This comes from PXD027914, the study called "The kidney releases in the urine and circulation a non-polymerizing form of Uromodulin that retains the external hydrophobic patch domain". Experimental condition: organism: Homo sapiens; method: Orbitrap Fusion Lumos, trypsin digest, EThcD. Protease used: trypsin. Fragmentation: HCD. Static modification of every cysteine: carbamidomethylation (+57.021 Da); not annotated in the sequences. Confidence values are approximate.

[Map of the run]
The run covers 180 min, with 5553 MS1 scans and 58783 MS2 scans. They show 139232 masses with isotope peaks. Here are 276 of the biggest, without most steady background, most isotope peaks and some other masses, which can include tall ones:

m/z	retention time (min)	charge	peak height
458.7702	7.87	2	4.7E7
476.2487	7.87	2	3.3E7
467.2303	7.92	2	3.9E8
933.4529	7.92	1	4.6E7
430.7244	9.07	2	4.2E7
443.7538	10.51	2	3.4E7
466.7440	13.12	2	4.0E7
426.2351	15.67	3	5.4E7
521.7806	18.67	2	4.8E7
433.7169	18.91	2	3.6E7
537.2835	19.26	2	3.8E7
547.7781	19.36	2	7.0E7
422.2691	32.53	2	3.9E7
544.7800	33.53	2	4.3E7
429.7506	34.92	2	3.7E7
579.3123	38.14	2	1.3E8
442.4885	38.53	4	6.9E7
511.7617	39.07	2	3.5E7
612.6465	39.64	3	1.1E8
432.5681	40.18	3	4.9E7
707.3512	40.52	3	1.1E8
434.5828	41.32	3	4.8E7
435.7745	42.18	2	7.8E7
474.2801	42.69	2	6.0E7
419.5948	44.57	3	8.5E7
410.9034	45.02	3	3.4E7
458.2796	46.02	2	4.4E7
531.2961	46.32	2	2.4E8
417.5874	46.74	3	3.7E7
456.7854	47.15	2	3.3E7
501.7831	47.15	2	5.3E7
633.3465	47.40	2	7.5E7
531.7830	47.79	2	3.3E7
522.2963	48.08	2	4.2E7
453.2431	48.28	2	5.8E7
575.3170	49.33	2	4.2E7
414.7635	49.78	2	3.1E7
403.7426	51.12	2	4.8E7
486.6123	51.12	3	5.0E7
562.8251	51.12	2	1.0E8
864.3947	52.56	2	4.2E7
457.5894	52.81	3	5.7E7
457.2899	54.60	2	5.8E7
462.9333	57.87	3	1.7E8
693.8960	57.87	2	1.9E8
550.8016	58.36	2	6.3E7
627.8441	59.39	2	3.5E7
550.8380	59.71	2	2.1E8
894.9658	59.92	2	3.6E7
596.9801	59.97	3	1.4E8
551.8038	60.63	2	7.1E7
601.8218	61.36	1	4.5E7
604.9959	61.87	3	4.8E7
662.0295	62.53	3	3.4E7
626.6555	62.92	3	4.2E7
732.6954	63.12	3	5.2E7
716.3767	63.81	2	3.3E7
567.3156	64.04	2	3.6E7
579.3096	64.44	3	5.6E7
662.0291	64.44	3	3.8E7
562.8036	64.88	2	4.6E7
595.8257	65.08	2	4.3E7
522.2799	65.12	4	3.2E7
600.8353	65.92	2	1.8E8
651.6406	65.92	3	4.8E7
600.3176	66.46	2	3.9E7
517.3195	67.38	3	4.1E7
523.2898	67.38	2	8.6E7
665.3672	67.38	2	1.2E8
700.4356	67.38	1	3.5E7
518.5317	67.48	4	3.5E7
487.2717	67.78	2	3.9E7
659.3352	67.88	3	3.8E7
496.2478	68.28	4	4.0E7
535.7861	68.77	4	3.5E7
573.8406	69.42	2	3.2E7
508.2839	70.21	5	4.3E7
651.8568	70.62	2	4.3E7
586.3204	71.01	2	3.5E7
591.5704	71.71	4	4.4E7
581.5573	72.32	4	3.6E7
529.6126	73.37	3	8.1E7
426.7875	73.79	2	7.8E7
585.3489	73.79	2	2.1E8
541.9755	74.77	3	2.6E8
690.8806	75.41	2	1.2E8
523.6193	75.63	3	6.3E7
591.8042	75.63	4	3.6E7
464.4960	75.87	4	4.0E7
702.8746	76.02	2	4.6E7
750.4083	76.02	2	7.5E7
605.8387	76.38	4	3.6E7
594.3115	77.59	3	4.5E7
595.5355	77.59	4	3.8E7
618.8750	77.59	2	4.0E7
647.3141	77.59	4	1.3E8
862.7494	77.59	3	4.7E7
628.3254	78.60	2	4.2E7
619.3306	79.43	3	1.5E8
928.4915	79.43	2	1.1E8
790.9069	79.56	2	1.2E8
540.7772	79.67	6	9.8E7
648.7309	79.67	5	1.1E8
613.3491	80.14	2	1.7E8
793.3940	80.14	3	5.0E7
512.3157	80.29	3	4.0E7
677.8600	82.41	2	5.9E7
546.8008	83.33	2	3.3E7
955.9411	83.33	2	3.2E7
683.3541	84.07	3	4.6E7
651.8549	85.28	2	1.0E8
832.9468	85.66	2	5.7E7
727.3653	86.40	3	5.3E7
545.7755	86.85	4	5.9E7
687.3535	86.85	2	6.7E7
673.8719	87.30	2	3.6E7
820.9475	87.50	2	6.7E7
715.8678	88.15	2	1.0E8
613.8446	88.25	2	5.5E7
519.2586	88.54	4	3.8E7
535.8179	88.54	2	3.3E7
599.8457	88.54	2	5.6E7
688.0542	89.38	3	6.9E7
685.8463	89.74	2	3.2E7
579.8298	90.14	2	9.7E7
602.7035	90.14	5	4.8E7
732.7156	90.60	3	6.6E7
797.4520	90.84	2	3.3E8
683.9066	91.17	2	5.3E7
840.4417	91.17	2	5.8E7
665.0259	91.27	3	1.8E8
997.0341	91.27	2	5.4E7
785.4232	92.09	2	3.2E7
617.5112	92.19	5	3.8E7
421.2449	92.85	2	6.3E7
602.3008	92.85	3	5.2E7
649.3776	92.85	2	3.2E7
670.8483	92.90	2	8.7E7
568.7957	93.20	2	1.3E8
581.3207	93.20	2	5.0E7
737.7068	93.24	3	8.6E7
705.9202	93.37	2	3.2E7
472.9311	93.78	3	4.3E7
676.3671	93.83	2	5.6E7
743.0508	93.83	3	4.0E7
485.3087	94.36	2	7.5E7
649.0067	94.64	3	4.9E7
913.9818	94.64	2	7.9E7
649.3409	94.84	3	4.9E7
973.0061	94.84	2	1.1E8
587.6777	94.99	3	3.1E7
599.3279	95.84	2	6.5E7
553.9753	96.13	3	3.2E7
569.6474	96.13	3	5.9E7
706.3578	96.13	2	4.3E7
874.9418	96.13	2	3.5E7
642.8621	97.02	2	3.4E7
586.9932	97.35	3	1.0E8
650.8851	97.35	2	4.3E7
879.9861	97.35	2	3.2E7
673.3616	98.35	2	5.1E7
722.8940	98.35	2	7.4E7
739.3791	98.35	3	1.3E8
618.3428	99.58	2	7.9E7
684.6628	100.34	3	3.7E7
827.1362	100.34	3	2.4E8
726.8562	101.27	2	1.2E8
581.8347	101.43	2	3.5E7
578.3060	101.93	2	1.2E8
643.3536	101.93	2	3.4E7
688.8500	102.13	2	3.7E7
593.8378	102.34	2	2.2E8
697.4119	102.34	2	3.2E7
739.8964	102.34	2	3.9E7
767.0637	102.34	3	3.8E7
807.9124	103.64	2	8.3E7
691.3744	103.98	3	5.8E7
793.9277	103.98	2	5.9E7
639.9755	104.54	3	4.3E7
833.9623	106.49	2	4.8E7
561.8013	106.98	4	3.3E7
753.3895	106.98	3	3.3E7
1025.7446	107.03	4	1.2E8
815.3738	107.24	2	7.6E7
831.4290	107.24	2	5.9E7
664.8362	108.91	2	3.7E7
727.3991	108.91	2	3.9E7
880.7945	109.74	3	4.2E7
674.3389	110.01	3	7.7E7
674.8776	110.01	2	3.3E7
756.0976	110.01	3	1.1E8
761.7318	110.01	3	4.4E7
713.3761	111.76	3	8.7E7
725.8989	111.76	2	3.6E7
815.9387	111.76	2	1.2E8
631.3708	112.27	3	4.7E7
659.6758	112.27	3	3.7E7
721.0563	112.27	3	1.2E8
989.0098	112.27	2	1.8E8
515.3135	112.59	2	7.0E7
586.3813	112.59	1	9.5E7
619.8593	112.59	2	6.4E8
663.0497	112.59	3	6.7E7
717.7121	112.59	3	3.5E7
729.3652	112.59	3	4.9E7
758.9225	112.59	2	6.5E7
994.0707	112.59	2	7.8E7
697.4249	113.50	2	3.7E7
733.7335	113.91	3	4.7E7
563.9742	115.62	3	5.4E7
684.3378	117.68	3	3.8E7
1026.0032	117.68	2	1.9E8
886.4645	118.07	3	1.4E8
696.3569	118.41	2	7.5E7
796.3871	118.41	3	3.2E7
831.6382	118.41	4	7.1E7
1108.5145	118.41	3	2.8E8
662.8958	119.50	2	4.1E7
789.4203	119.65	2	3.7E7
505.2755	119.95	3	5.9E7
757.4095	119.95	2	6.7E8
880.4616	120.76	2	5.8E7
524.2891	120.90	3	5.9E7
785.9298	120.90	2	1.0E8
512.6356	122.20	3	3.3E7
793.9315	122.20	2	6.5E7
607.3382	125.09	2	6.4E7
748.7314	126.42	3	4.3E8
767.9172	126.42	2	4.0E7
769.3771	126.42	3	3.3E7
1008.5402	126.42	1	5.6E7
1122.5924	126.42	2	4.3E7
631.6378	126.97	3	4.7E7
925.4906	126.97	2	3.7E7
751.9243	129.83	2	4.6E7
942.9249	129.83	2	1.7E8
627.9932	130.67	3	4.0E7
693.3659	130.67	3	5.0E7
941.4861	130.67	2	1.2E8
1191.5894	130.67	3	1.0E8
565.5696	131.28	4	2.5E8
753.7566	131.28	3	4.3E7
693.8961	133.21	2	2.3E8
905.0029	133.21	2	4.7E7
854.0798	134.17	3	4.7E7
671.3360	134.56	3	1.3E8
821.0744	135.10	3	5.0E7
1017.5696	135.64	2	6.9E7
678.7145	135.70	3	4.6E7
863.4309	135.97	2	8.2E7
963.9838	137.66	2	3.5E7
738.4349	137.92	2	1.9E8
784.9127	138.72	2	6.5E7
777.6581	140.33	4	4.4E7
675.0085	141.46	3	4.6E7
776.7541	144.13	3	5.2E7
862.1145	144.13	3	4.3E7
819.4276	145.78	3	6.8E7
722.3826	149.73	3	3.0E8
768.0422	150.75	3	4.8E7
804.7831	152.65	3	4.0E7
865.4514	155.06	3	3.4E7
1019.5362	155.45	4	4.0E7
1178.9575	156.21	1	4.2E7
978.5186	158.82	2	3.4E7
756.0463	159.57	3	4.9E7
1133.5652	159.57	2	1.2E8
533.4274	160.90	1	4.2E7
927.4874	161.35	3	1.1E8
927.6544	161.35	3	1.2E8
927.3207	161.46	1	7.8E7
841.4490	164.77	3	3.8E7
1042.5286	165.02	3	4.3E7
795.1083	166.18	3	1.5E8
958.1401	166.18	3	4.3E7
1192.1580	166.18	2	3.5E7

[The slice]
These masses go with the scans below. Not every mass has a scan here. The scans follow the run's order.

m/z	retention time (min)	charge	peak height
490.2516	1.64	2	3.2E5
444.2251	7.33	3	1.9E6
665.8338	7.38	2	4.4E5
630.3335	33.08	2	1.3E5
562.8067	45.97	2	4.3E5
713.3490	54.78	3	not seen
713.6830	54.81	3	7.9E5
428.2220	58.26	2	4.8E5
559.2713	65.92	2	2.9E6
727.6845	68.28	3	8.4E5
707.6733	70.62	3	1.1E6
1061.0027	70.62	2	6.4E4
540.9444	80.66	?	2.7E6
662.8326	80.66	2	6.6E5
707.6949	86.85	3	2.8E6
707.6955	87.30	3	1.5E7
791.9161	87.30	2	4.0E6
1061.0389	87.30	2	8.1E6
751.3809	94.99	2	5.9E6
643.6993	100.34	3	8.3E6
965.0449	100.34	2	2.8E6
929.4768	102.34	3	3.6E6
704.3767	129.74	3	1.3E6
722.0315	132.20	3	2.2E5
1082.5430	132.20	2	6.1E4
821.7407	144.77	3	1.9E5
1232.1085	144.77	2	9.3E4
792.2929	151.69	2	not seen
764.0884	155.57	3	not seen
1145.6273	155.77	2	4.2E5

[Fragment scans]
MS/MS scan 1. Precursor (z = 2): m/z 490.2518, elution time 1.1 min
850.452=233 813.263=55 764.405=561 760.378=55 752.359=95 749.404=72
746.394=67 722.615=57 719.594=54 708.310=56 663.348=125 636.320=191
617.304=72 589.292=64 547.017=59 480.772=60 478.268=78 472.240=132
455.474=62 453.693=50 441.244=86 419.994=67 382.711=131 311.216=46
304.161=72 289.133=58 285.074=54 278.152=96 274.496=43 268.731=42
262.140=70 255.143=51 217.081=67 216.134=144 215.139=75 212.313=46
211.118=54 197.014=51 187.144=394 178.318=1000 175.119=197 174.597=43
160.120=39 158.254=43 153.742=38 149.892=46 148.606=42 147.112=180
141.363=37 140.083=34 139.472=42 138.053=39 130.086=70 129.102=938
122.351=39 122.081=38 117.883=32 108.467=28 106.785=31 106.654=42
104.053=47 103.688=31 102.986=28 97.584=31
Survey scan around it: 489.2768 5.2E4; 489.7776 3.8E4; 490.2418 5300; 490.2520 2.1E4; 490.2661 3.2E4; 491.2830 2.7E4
Peaks accounted for: none made
ID: no confident match

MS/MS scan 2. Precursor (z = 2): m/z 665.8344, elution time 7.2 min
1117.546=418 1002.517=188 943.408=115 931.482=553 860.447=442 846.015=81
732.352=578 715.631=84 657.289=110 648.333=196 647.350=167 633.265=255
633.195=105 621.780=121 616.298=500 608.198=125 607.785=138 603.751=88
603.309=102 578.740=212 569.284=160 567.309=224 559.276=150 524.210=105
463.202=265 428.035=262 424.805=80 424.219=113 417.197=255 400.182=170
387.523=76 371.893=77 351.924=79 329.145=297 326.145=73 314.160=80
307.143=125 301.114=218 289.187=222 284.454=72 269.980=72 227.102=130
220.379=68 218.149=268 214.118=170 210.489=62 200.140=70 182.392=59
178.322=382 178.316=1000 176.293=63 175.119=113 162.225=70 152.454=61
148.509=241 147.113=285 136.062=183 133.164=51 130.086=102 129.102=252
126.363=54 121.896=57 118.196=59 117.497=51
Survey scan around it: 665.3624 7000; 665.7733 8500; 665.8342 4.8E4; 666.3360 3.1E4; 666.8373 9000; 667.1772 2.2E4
Peaks accounted for: 147.113: y1, 218.149: y2, 289.187: y3, 603.309: y6, 732.352: y7, 860.447: y8, 931.482: y9, 1002.517: y10, 1117.546: y11, 559.276: y11^2, 616.298: y12^2, 214.118: b2, 329.145: b3, 400.182: b4, 129.102: y1-18, 130.086: y1-17, 200.140: y2-18, 607.785: y12-17^2, 301.114: int NDA
ID: VNDAAKENAEAAK [0.99]

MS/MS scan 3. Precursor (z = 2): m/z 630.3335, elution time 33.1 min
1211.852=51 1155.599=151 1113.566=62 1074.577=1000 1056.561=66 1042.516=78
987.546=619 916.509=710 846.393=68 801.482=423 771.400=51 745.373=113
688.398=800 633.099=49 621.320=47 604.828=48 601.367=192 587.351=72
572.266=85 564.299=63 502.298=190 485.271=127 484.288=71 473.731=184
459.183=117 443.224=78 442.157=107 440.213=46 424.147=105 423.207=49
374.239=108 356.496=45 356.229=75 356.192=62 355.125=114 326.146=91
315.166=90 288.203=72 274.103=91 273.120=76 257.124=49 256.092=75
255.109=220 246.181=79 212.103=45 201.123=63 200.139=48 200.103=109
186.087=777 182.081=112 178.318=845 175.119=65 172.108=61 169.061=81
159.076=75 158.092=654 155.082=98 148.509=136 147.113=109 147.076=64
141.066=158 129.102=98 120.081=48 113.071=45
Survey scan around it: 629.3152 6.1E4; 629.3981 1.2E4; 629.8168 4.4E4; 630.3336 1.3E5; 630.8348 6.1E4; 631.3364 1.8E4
Peaks accounted for: 147.113: y1, 246.181: y2, 374.239: y3, 502.298: y4, 601.367: y5, 688.398: y6, 801.482: y7, 916.509: y8, 987.546: y9, 1074.577: y10, 186.087: b2, 273.120: b3, 459.183: b5, 572.266: b6, 129.102: y1-18, 356.229: y3-18, 484.288: y4-18, 485.271: y4-17, 1056.561: y10-18, 169.061: b2-17, 255.109: b3-18, 256.092: b3-17, 326.146: b4-18, 442.157: b5-17, 158.092: a2, 141.066: int AS-18, 159.076: int AS, 201.123: int IS, 257.124: int QQ, 274.103: int SAD, 315.166: int SVQ, 356.192: int VQQ, 443.224: int SVQQ
ID: NASADISVQQVK [0.99]

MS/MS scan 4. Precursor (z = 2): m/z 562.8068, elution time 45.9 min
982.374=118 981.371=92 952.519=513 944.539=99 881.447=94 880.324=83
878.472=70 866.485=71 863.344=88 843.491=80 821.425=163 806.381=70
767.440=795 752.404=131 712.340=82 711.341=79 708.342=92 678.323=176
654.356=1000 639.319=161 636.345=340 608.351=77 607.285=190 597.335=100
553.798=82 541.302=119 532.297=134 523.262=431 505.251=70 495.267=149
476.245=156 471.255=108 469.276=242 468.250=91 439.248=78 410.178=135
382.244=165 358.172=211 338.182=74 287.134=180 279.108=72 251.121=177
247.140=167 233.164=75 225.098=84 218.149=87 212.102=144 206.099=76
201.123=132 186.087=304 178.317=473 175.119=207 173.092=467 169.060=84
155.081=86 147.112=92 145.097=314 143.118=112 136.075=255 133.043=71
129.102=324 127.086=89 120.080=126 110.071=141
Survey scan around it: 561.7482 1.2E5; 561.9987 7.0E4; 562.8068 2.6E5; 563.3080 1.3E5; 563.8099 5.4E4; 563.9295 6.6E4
Peaks accounted for: 382.244: y3, 469.276: y4, 597.335: y5, 654.356: y6, 767.440: y7, 952.519: y9, 173.092: b2, 358.172: b4, 471.255: b5, 636.345: y6-18, 878.472: y8-17, 439.248: y8-18^2, 468.250: y9-17^2, 155.081: b2-18, 212.102: b3-18, 145.097: a2, 553.798: precursor-18^2, 186.087: int GQ, 225.098: int SH, 287.134: int TGQ, 338.182: int SHL, 410.178: int GQSH, 110.071: immonium H
ID: ATGQLGQSHLL [0.99]

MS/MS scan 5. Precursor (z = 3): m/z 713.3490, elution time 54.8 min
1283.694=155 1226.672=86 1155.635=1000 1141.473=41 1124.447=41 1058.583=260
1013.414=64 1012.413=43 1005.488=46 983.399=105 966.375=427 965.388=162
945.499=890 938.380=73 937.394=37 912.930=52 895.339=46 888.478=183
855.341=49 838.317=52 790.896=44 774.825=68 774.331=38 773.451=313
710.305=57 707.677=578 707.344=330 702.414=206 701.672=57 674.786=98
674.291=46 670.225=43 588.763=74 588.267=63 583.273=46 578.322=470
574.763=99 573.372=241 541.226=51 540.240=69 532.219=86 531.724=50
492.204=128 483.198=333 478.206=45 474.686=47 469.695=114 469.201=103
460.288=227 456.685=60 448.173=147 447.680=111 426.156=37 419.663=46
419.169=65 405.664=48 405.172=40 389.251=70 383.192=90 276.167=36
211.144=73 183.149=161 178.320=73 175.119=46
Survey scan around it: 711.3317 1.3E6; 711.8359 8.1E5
Peaks accounted for: 175.119: y1, 276.167: y2, 389.251: y3, 460.288: y4, 573.372: y5, 702.414: y6, 773.451: y7, 888.478: y8, 945.499: y9, 1058.583: y10, 1155.635: y11, 578.322: y11^2, 1226.672: y12, 1283.694: y13, 790.896: y15^2, 912.930: y17^2, 1005.488: y19^2, 855.341: b7, 456.685: b8^2, 983.399: b9, 492.204: b9^2, 540.240: b5-18, 541.226: b5-17, 838.317: b7-17, 419.169: b7-18^2, 419.663: b7-17^2, 895.339: b8-17, 447.680: b8-18^2, 448.173: b8-17^2, 965.388: b9-18, 966.375: b9-17, 483.198: b9-18^2, 531.724: b10-18^2, 532.219: b10-17^2, 588.267: b11-18^2, 588.763: b11-17^2, 674.291: b13-18^2, 674.786: b13-17^2, 710.305: b14-17^2, 774.331: b15-18^2, 774.825: b15-17^2, 707.344: precursor-18^3, 707.677: precursor-17^3, 183.149: int PL-28, 211.144: int PL, 383.192: int PLGD, 426.156: int CHGA, 583.273: int PLGDAE
ID: QGKEDCHGAPLGDAEIALTR [0.99]

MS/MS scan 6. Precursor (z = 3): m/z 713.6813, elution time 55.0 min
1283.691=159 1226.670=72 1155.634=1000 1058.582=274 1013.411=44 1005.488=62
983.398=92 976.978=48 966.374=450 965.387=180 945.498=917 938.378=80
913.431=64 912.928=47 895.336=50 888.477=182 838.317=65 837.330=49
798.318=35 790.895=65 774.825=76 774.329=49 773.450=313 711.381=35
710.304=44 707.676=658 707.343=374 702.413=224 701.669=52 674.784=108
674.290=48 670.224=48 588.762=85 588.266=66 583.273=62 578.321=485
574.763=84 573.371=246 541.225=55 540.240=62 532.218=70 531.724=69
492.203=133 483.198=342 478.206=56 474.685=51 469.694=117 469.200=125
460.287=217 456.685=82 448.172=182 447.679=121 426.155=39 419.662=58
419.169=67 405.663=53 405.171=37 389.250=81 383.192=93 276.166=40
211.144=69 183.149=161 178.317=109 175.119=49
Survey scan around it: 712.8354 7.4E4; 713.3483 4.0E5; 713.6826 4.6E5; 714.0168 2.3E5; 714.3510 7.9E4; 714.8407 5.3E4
Peaks accounted for: 175.119: y1, 276.166: y2, 389.250: y3, 460.287: y4, 573.371: y5, 702.413: y6, 773.450: y7, 888.477: y8, 945.498: y9, 1058.582: y10, 1155.634: y11, 578.321: y11^2, 1226.670: y12, 1283.691: y13, 790.895: y15^2, 912.928: y17^2, 976.978: y18^2, 1005.488: y19^2, 456.685: b8^2, 983.398: b9, 492.203: b9^2, 540.240: b5-18, 541.225: b5-17, 837.330: b7-18, 838.317: b7-17, 419.169: b7-18^2, 419.662: b7-17^2, 895.336: b8-17, 447.679: b8-18^2, 448.172: b8-17^2, 965.387: b9-18, 966.374: b9-17, 483.198: b9-18^2, 531.724: b10-18^2, 532.218: b10-17^2, 588.266: b11-18^2, 588.762: b11-17^2, 674.290: b13-18^2, 674.784: b13-17^2, 710.304: b14-17^2, 774.329: b15-18^2, 774.825: b15-17^2, 707.343: precursor-18^3, 707.676: precursor-17^3, 183.149: int PL-28, 211.144: int PL, 383.192: int PLGD, 426.155: int CHGA, 583.273: int PLGDAE, 913.431: y17^2 13C
ID: QGKEDCHGAPLGDAEIALTR with an M+1 precursor [0.99]

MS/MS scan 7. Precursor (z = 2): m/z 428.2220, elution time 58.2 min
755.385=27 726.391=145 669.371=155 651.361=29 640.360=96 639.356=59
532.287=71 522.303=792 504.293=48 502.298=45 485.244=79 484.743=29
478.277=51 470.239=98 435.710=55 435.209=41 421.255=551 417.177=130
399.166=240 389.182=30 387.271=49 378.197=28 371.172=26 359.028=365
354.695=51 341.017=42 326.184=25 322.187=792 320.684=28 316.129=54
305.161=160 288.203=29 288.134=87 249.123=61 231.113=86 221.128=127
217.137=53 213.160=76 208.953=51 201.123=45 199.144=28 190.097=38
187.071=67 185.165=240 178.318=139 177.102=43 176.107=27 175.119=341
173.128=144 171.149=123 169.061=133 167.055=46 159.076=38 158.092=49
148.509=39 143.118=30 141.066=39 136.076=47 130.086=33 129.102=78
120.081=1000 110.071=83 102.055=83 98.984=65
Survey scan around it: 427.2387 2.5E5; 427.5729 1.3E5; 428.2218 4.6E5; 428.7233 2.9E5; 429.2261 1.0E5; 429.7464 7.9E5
Peaks accounted for: 175.119: y1, 322.187: y2, 421.255: y3, 522.303: y4, 669.371: y5, 726.391: y6, 187.071: b2, 158.092: y1-17, 305.161: y2-17, 504.293: y4-18, 651.361: y5-18, 326.184: y5-18^2, 354.695: y6-18^2, 169.061: b2-18, 316.129: b3-18, 417.177: b4-18, 102.055: a1, 159.076: a2, 173.128: int TV-28, 201.123: int TV, 221.128: int FT-28, 231.113: int FT-18, 249.123: int FT, 120.081: immonium F
ID: EGFTVFR [0.95]

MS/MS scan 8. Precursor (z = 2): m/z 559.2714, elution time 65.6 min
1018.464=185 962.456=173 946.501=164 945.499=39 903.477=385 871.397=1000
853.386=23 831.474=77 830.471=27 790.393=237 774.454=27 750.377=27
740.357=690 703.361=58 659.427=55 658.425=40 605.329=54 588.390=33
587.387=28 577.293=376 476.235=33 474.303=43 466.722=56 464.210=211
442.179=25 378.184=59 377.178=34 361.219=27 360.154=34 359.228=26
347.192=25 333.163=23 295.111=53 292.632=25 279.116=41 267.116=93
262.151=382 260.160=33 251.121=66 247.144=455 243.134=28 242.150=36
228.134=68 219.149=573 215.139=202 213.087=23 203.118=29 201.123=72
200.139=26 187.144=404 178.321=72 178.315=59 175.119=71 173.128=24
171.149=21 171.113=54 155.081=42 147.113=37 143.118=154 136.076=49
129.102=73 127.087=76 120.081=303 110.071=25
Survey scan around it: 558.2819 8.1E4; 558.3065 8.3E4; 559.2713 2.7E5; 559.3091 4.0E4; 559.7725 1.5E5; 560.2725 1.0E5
Peaks accounted for: none made
ID: no confident match

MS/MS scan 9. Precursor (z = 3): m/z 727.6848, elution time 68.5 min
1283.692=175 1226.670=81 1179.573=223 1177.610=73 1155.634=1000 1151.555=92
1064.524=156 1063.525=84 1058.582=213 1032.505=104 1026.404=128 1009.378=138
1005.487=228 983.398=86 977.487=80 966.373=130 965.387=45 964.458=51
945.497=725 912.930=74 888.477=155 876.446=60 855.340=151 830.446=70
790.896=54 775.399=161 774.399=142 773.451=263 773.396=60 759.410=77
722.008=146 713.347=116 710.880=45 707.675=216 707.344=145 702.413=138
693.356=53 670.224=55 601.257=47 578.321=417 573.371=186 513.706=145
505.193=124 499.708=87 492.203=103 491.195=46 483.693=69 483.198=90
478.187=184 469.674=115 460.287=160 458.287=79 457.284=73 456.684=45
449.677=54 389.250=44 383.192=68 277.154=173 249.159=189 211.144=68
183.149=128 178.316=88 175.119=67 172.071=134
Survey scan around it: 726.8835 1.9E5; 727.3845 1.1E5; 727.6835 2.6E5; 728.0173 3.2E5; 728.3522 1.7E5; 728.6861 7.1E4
Compared with scan 5, this peptide measures about 43.01 Da heavier. Recurring here: scan 5's y10, y11, y11^2, y12, y13, y15^2, y17^2 and y19^2. Moved by the same mass, divided by the ion's charge: that scan's b8^2 to 478.187, b9 to 1026.404, b9^2 to 513.706.
Peaks accounted for: 175.119: y1, 389.250: y3, 460.287: y4, 573.371: y5, 702.413: y6, 773.451: y7, 888.477: y8, 945.497: y9, 1058.582: y10, 1155.634: y11, 578.321: y11^2, 1226.670: y12, 1283.692: y13, 710.880: y14^2, 790.896: y15^2, 912.930: y17^2, 1005.487: y19^2, 172.071: b1, 601.257: b5, 449.677: b7^2, 478.187: b8^2, 1026.404: b9, 513.706: b9^2, 469.674: b8-17^2, 1009.378: b9-17, 505.193: b9-17^2, 722.008: precursor-17^3, 183.149: int PL-28, 211.144: int PL, 383.192: int PLGD
ID: [+43.0058]-QGKEDCHGAPLGDAEIALTR [0.85] or something unlisted [0.15]

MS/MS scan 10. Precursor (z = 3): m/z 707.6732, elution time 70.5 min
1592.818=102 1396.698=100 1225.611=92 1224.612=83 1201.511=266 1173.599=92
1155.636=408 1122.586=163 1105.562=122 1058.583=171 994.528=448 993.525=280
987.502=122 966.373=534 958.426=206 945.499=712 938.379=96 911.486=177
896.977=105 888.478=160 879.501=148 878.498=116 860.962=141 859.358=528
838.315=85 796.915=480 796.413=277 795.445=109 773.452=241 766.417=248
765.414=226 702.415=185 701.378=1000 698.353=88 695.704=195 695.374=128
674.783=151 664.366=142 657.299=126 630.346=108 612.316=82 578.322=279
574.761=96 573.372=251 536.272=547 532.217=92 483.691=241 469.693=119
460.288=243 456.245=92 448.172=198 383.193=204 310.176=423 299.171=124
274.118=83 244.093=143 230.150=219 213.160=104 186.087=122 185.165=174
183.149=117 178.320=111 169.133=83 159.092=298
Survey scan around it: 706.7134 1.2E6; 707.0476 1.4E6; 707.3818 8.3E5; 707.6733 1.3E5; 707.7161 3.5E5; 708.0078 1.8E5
Relative to scan 5, the neutral mass is about 17.03 Da lighter. The peaks in common include scan 5's y5, y6, y7, y8, y9, y10, y11 and y11^2. Shifted by that mass, divided by the ion's charge: scan 5's b7 to 838.315, b8^2 to 448.172, b9 to 966.373, b9^2 to 483.691.
Peaks accounted for: 460.288: y4, 573.372: y5, 702.415: y6, 773.452: y7, 888.478: y8, 945.499: y9, 1058.583: y10, 1155.636: y11, 578.322: y11^2, 838.315: b7, 448.172: b8^2, 966.373: b9, 483.691: b9^2, 532.217: b10^2, 674.783: b13^2, 938.379: a9, 244.093: int GDA, 383.193: int PLGD
ID: [-17.0265]-QGKEDCHGAPLGDAEIALTR [0.99]
Probable second peptide in the scan: QGLTKPVSWQDLTKPEYK, charge 3, m/z 706.71; its peaks: 186.087: b2, 299.171: b3, 310.176: y2, 536.272: y4, 664.366: y5, 765.414: y6, 878.498: y7, 993.525: y8

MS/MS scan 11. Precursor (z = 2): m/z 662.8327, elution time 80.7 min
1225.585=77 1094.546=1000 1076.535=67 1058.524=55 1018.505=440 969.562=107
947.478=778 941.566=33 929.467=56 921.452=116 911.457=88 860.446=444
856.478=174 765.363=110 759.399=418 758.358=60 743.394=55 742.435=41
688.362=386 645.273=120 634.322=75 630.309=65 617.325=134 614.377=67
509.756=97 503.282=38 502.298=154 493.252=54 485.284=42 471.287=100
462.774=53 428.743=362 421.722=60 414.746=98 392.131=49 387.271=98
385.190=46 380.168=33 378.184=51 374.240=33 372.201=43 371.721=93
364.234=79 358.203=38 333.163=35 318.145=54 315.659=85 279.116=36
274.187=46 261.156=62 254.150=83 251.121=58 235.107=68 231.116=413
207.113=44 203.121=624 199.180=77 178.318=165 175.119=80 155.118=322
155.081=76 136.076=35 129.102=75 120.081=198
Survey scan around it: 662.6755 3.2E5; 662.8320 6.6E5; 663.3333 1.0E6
Peaks accounted for: 175.119: y1, 274.187: y2, 387.271: y3, 502.298: y4, 617.325: y5, 688.362: y6, 759.399: y7, 860.446: y8, 947.478: y9, 1094.546: y10, 1225.585: y11, 231.116: b2, 378.184: b3, 421.722: y8-18^2, 929.467: y9-18, 1076.535: y10-18, 203.121: a2, 207.113: int FS-28, 235.107: int FS, 251.121: int MF-28, 279.116: int MF, 120.081: immonium F
ID: VMFSTAADDIVR [0.99]
Probable second peptide in the scan: LLHIHQNIPGVMMEINK, charge 3, m/z 663.03; its peaks: 261.156: y2, 364.234: b3, 374.240: y3, 503.282: y4, 614.377: b5, 634.322: y5, 742.435: b6, 765.363: y6, 856.478: b7, 921.452: y8, 969.562: b8, 1018.505: y9

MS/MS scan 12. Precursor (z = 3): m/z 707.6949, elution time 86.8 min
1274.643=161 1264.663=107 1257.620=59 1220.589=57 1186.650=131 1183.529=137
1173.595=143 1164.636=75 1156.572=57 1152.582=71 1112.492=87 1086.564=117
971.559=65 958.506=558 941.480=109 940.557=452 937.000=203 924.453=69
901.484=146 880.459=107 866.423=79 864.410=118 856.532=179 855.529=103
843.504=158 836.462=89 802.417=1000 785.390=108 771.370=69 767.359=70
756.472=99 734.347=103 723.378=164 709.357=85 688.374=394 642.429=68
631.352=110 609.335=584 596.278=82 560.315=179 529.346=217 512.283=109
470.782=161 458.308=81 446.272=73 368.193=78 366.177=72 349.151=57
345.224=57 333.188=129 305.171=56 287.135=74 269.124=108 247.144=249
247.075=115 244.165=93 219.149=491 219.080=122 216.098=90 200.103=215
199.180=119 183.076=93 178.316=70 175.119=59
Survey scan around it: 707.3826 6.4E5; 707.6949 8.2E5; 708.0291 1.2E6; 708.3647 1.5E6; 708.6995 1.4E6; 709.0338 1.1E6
Peaks accounted for: 175.119: y1, 333.188: y3, 446.272: y4, 560.315: y5, 631.352: y6, 688.374: y7, 802.417: y8, 901.484: y9, 958.506: y10, 1086.564: y11, 1173.595: y12, 1274.643: y13, 200.103: b2, 287.135: b3, 734.347: b7, 1220.589: b12, 785.390: y8-17, 941.480: y10-17, 1156.572: y12-17, 1257.620: y13-17, 183.076: b2-17, 269.124: b3-18, 368.193: b4-18, 216.098: int QS, 349.151: int ANY
ID: AQSVANYLTSQGVNGANLSAR [0.99]
Probable second peptide in the scan: FVLSNSGHIQSILNPPGNPK, charge 3, m/z 707.05; its peaks: 244.165: y2, 247.144: b2, 512.283: y5, 609.335: y6, 723.378: y7, 836.462: y8, 1164.636: y11

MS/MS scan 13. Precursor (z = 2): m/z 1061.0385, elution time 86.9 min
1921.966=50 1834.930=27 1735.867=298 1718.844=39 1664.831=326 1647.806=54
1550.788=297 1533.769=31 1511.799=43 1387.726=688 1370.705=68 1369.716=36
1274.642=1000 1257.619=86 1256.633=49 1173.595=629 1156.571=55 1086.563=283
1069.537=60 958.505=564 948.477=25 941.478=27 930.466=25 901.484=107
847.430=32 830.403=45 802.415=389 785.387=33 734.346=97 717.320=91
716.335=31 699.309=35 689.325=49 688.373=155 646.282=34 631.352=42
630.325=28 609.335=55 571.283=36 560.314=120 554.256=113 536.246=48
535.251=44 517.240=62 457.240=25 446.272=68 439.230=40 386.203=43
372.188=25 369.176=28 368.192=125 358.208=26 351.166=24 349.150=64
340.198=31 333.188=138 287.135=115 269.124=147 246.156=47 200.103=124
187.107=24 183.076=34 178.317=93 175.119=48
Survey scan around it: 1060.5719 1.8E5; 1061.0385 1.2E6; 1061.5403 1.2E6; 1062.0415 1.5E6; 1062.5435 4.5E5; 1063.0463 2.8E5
Same neutral mass as scan 12, at another charge and at about the same time. Shared peaks include that scan's y6, y7, y8, y9, y10, y11, y12 and y13.
Peaks accounted for: 175.119: y1, 246.156: y2, 333.188: y3, 446.272: y4, 560.314: y5, 631.352: y6, 688.373: y7, 802.415: y8, 901.484: y9, 958.505: y10, 1086.563: y11, 1173.595: y12, 1274.642: y13, 1387.726: y14, 1550.788: y15, 1664.831: y16, 1735.867: y17, 1834.930: y18, 1921.966: y19, 200.103: b2, 287.135: b3, 386.203: b4, 457.240: b5, 571.283: b6, 734.346: b7, 847.430: b8, 948.477: b9, 785.387: y8-17, 941.478: y10-17, 1069.537: y11-17, 1156.571: y12-17, 1256.633: y13-18, 1257.619: y13-17, 1369.716: y14-18, 1370.705: y14-17, 1533.769: y15-17, 1647.806: y16-17, 1718.844: y17-17, 183.076: b2-17, 269.124: b3-18, 368.192: b4-18, 369.176: b4-17, 439.230: b5-18, 554.256: b6-17, 716.335: b7-18, 717.320: b7-17, 830.403: b8-17, 930.466: b9-18, 358.208: a4, 187.107: int SV, 349.150: int ANY, 372.188: int SVAN
ID: AQSVANYLTSQGVNGANLSAR [0.99]

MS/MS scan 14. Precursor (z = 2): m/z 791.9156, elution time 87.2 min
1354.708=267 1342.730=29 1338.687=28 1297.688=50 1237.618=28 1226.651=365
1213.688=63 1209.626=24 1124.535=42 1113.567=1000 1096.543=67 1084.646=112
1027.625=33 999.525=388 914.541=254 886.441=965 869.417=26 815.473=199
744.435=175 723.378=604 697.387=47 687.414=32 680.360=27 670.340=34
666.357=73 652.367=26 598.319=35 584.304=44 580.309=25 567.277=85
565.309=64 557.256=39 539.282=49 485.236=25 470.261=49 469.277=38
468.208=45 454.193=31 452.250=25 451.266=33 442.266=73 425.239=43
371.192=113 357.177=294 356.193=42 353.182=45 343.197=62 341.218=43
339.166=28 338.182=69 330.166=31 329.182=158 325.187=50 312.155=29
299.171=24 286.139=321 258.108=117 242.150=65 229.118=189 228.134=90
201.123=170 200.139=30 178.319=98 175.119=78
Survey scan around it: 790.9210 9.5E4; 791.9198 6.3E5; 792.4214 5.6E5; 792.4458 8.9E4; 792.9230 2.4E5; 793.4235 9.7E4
Peaks accounted for: 175.119: y1, 338.182: y2, 451.266: y3, 565.309: y4, 666.357: y5, 723.378: y6, 886.441: y7, 999.525: y8, 1113.567: y9, 1226.651: y10, 1297.688: y11, 1354.708: y12, 229.118: b2, 286.139: b3, 357.177: b4, 470.261: b5, 584.304: b6, 697.387: b7, 869.417: y7-17, 1096.543: y9-17, 1209.626: y10-17, 339.166: b4-18, 452.250: b5-18, 567.277: b6-17, 680.360: b7-17, 201.123: a2, 329.182: a4, 442.266: a5, 200.139: int IN-28, 228.134: int IN, 242.150: int GAI, 258.108: int EGA, 299.171: int AIN, 341.218: int INL, 356.193: int GAIN, 371.192: int EGAI
ID: VEGAINLYGTNIYR [0.99]

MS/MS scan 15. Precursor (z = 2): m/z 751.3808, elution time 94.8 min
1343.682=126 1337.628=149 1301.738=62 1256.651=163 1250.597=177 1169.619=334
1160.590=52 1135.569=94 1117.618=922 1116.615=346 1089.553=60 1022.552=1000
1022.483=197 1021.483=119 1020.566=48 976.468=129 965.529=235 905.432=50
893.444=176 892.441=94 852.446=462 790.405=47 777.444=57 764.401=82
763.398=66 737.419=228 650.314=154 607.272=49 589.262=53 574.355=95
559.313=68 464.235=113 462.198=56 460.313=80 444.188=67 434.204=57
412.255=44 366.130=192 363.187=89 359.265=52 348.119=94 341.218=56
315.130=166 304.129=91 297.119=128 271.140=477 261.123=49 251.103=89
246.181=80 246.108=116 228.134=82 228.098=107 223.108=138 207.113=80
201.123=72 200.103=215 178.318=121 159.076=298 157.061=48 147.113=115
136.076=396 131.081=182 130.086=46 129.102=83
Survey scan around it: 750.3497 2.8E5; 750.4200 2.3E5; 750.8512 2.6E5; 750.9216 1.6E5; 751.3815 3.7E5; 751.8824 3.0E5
Peaks accounted for: 147.113: y1, 246.181: y2, 359.265: y3, 460.313: y4, 574.355: y5, 737.419: y6, 852.446: y7, 965.529: y8, 1022.552: y9, 1169.619: y10, 1256.651: y11, 1343.682: y12, 159.076: b2, 246.108: b3, 650.314: b7, 129.102: y1-18, 130.086: y1-17, 228.098: b3-18, 315.130: b4-18, 462.198: b5-18, 1337.628: b13-18, 131.081: a2, 136.076: immonium Y
ID: SASSFGLDYNTLVK [0.99]

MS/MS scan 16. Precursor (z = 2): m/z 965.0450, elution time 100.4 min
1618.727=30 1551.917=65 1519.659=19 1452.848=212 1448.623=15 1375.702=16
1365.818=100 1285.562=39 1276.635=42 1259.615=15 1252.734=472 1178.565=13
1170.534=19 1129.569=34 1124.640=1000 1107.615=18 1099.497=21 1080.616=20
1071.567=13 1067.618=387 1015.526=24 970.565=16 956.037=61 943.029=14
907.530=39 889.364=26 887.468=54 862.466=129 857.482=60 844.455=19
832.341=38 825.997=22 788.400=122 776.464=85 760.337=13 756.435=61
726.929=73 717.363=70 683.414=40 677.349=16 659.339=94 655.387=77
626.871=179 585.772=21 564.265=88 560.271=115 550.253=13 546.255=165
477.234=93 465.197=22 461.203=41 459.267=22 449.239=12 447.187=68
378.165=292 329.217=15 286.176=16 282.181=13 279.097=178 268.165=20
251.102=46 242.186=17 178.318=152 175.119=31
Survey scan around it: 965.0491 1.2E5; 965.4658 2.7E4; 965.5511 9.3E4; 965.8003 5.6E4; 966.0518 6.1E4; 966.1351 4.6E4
Peaks accounted for: 175.119: y1, 459.267: y5, 655.387: y7, 756.435: y8, 857.482: y9, 970.565: y10, 1067.618: y11, 1124.640: y12, 1252.734: y13, 626.871: y13^2, 1365.818: y14, 683.414: y14^2, 1452.848: y15, 726.929: y15^2, 1551.917: y16, 776.464: y16^2, 825.997: y17^2, 907.530: y18^2, 279.097: b2, 378.165: b3, 477.234: b4, 564.265: b5, 677.349: b6, 862.466: b8, 1107.615: y12-17, 546.255: b5-18, 659.339: b6-18, 844.455: b8-18, 251.102: a2, 449.239: a4, 956.037: precursor-18^2, 242.186: int IK, 268.165: int GPL, 286.176: int VVS, 329.217: int SIK
ID: DYVVSIKGPLTTPVGGGIR [0.99]

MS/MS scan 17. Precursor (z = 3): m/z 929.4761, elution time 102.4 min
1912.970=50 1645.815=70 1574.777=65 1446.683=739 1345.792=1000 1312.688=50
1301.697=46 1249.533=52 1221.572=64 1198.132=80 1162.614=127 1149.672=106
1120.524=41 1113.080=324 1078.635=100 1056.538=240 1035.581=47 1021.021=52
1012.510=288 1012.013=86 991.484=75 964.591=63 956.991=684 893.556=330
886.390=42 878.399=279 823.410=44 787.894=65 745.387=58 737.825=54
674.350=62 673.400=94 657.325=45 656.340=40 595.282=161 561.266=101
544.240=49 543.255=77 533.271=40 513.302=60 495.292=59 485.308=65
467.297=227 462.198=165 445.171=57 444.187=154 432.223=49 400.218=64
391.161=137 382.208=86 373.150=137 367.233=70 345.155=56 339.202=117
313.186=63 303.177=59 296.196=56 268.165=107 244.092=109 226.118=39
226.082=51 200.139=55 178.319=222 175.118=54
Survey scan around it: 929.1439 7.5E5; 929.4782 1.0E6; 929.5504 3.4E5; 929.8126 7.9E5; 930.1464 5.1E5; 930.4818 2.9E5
Peaks accounted for: 175.118: y1, 303.177: y2, 432.223: y3, 595.282: y4, 878.399: y7, 991.484: y8, 1120.524: y9, 1221.572: y10, 1446.683: y12, 1574.777: y13, 787.894: y13^2, 1645.815: y14, 823.410: y14^2, 1912.970: y17, 956.991: y17^2, 1021.021: y18^2, 1056.538: y19^2, 1113.080: y20^2, 1162.614: y21^2, 1198.132: y22^2, 244.092: b2, 391.161: b3, 462.198: b4, 561.266: b5, 674.350: b6, 745.387: b7, 1012.013: y18-18^2, 1012.510: y18-17^2, 226.082: b2-18, 373.150: b3-18, 444.187: b4-18, 445.171: b4-17, 543.255: b5-18, 544.240: b5-17, 656.340: b6-18, 657.325: b6-17, 533.271: a5, 200.139: int AK, 226.118: int QP, 268.165: int PGI, 313.186: int LAQ, 339.202: int PGIA, 467.297: int PGIAK
ID: ENFAVLAQPGIAKPQTELPADYEQR with an M+1 precursor [0.99]

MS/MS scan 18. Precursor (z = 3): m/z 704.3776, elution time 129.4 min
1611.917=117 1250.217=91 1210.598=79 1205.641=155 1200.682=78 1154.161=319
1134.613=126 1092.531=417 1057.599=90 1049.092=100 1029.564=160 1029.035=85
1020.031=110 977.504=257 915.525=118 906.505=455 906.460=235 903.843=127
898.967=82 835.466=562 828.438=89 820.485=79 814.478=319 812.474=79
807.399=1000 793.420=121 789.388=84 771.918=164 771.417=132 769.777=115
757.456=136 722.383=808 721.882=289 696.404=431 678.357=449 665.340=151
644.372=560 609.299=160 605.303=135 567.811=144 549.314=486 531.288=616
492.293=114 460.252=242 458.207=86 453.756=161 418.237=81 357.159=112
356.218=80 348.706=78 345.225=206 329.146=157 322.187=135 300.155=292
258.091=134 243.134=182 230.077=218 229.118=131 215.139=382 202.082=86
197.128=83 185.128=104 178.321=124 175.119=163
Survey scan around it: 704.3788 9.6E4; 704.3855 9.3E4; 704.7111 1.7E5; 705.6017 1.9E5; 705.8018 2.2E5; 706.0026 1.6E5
Peaks accounted for: 175.119: y1, 322.187: y2, 492.293: y4, 549.314: y5, 678.357: y6, 807.399: y7, 906.460: y8, 977.504: y9, 1092.531: y10, 609.299: b6, 722.383: b7, 835.466: b8, 418.237: b8^2, 906.505: b9, 453.756: b9^2, 1134.613: b11, 567.811: b11^2, 1205.641: b12, 789.388: y7-18, 185.128: int IA, 229.118: int DL, 300.155: int ADL
ID: VVHSADLIALDAVEEGGIFR [0.99]
Probable second peptide in the scan: ELPCVTPDGHRVPLLVNTGLLADVAR, charge 4, m/z 703.89; its peaks: 243.134: b2, 345.225: y3, 460.252: y4, 531.288: y5, 644.372: y6, 757.456: y7, 814.478: y8, 915.525: y9, 1029.564: y10

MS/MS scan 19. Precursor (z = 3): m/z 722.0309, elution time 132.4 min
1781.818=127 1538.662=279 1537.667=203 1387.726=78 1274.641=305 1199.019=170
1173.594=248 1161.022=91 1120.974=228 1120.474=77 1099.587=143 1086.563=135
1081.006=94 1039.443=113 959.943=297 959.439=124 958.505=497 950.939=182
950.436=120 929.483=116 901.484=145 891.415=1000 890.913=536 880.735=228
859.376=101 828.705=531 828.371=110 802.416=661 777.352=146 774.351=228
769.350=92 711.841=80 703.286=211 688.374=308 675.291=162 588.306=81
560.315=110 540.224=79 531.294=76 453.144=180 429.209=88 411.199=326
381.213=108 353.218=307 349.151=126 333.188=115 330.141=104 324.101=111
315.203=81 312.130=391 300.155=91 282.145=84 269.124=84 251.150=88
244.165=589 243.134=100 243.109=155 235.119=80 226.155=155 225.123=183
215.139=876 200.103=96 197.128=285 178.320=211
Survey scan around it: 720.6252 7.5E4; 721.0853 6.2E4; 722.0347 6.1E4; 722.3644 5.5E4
Against scan 12, the neutral mass is about 43.01 Da heavier. Recurring here: scan 12's y5, y7, y8, y9, y10, y11, y12 and y13. Moved by the same mass: that scan's b2 to 243.109, b3 to 330.141, b7 to 777.352.
Peaks accounted for: 333.188: y3, 560.315: y5, 688.374: y7, 802.416: y8, 901.484: y9, 958.505: y10, 1086.563: y11, 1173.594: y12, 1274.641: y13, 1387.726: y14, 243.109: b2, 330.141: b3, 429.209: b4, 777.352: b7, 312.130: b3-18, 411.199: b4-18, 349.151: int ANY
ID: [+43.0058]-AQSVANYLTSQGVNGANLSAR [0.85] or something unlisted [0.15]

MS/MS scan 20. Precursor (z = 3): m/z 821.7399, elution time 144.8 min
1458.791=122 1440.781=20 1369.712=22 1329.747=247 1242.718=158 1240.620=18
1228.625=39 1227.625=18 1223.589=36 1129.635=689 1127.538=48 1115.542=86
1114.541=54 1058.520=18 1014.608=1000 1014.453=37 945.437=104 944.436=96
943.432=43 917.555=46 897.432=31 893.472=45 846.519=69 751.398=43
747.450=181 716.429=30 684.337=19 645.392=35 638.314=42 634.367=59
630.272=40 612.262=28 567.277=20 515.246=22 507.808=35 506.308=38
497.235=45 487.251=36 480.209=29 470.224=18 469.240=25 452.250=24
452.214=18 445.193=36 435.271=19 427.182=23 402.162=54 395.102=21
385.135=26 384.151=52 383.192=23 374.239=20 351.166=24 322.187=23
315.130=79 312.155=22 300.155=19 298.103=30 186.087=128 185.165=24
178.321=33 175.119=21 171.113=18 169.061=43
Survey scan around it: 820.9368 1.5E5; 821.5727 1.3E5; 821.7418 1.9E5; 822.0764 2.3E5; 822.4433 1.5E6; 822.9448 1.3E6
Peaks accounted for: 452.250: y4, 567.277: y5, 638.314: y6, 751.398: y7, 893.472: y9, 1223.589: y12, 684.337: b7, 1014.453: b11, 1127.538: b12, 1240.620: b13
ID: MGPGEVIGESGILSDQAALADFSAK [0.90]
Probable second peptide in the scan: GQESIDPAVLQALFR, charge 2, m/z 822.44; its peaks: 175.119: y1, 186.087: b2, 315.130: b3, 322.187: y2, 402.162: b4, 435.271: y3, 506.308: y4, 515.246: b5, 630.272: b6, 634.367: y5, 747.450: y6, 846.519: y7, 897.432: b9, 917.555: y8, 1014.608: y9, 1129.635: y10, 1242.718: y11, 1329.747: y12, 1458.791: y13

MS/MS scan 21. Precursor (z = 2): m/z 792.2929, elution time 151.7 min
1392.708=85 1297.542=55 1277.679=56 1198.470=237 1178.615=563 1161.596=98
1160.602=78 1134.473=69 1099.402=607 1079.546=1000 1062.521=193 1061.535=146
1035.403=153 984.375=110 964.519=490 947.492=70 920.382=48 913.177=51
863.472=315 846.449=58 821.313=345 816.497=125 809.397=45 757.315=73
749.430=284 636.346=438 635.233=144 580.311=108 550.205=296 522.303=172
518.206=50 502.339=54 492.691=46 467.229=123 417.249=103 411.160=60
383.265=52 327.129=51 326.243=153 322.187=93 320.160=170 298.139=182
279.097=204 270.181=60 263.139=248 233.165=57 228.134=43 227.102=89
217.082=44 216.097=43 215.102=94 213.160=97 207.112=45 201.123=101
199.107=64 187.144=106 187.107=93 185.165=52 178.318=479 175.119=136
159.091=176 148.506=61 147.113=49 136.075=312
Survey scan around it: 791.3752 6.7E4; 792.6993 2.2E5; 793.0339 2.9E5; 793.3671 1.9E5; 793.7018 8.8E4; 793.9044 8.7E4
Peaks accounted for: none made
ID: no confident match
A peptide near this m/z would explain some peaks: M[+15.9949]KDDEWYDVVDTNLNSLFR, charge 3, m/z 792.70; its peaks: 175.119: y1, 322.187: y2, 522.303: y4, 635.233: b5, 636.346: y5, 749.430: y6, 821.313: b6, 863.472: y7, 964.519: y8, 984.375: b7, 1079.546: y9, 1099.402: b8, 1178.615: y10, 1198.470: b9, 1277.679: y11, 1297.542: b10, 1392.708: y12

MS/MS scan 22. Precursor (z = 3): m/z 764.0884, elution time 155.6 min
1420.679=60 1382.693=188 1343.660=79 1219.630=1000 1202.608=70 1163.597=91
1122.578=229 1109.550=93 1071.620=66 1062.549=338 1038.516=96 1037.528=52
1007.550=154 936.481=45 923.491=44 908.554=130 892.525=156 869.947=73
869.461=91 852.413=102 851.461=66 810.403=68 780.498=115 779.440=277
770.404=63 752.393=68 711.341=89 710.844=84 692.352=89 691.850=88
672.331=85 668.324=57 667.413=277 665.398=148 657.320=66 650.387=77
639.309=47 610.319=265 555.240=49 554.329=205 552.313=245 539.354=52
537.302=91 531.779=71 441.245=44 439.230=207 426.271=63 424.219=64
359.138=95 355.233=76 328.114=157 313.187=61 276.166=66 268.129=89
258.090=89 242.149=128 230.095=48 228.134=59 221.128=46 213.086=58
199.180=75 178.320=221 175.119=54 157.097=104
Peaks accounted for: 175.119: y1, 276.166: y2, 439.230: y3, 552.313: y4, 665.398: y5, 779.440: y6, 892.525: y7, 1007.550: y8, 1122.578: y9, 1219.630: y10, 610.319: y10^2, 1382.693: y11, 691.850: y11^2, 355.233: b3, 554.329: b5, 667.413: b6, 780.498: b7, 908.554: b8, 1071.620: b9, 1202.608: y10-17, 537.302: b5-17, 650.387: b6-17, 199.180: a2, 213.086: int PD, 228.134: int LN, 242.149: int LQ, 313.187: int QAL, 328.114: int PDD, 426.271: int QALL, 441.245: int LQQA, 555.240: int PDDLN, 668.324: int PDDLNL, 692.352: y11^2 13C
ID: LLQQALLQYPDDLNLLYTR [0.75] or ILQQALLQYPDDLNLLYTR [0.25]

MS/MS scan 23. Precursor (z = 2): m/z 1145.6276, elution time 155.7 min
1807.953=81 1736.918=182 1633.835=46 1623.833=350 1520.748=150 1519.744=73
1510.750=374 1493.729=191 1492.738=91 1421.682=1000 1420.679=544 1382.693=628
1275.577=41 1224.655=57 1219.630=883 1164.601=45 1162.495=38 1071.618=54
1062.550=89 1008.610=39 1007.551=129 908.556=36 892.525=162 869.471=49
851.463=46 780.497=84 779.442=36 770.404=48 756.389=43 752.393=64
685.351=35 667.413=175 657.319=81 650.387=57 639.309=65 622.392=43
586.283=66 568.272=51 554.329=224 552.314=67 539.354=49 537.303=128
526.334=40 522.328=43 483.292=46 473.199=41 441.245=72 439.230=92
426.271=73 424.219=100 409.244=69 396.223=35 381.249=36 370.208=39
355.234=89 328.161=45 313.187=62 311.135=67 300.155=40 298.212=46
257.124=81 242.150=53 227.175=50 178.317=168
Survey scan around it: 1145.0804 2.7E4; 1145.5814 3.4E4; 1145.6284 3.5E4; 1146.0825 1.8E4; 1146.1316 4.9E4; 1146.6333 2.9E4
Peaks accounted for: 439.230: y3, 552.314: y4, 779.442: y6, 892.525: y7, 1007.551: y8, 1219.630: y10, 1382.693: y11, 1510.750: y12, 1623.833: y13, 1736.918: y14, 1807.953: y15, 227.175: b2, 355.234: b3, 483.292: b4, 554.329: b5, 667.413: b6, 780.497: b7, 908.556: b8, 1071.618: b9, 1492.738: y12-18, 1493.729: y12-17, 537.303: b5-17, 650.387: b6-17, 526.334: a5, 242.150: int LQ, 257.124: int QQ, 298.212: int ALL, 313.187: int QAL, 328.161: int QQA, 370.208: int LQQ, 426.271: int QALL, 441.245: int LQQA
ID: LLQQALLQYPDDLNLLYTR [0.75] or ILQQALLQYPDDLNLLYTR [0.25]

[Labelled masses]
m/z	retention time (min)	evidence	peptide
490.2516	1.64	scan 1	unassigned
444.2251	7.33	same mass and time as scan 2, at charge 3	VNDAAKENAEAAK
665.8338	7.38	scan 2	VNDAAKENAEAAK
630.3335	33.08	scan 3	NASADISVQQVK
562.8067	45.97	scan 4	ATGQLGQSHLL
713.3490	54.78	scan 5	QGKEDCHGAPLGDAEIALTR
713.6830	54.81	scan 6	QGKEDCHGAPLGDAEIALTR with an M+1 precursor
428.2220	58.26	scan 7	EGFTVFR
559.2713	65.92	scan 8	unassigned
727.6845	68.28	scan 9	[+43.0058]-QGKEDCHGAPLGDAEIALTR
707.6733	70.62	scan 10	[-17.0265]-QGKEDCHGAPLGDAEIALTR
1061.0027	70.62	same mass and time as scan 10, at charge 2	[-17.0265]-QGKEDCHGAPLGDAEIALTR
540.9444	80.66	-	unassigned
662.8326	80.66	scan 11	VMFSTAADDIVR
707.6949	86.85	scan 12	AQSVANYLTSQGVNGANLSAR
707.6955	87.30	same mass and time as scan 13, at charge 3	AQSVANYLTSQGVNGANLSAR
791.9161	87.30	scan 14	VEGAINLYGTNIYR
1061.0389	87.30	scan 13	AQSVANYLTSQGVNGANLSAR
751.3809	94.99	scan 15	SASSFGLDYNTLVK
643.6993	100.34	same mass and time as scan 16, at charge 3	DYVVSIKGPLTTPVGGGIR
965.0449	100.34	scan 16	DYVVSIKGPLTTPVGGGIR
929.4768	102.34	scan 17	ENFAVLAQPGIAKPQTELPADYEQR with an M+1 precursor
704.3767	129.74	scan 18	VVHSADLIALDAVEEGGIFR
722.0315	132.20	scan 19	[+43.0058]-AQSVANYLTSQGVNGANLSAR
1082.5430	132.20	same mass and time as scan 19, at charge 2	[+43.0058]-AQSVANYLTSQGVNGANLSAR
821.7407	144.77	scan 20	MGPGEVIGESGILSDQAALADFSAK
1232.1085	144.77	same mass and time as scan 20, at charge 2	MGPGEVIGESGILSDQAALADFSAK
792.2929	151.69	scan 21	unassigned
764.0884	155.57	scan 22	LLQQALLQYPDDLNLLYTR (I or L uncertain)
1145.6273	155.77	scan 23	LLQQALLQYPDDLNLLYTR (I or L uncertain)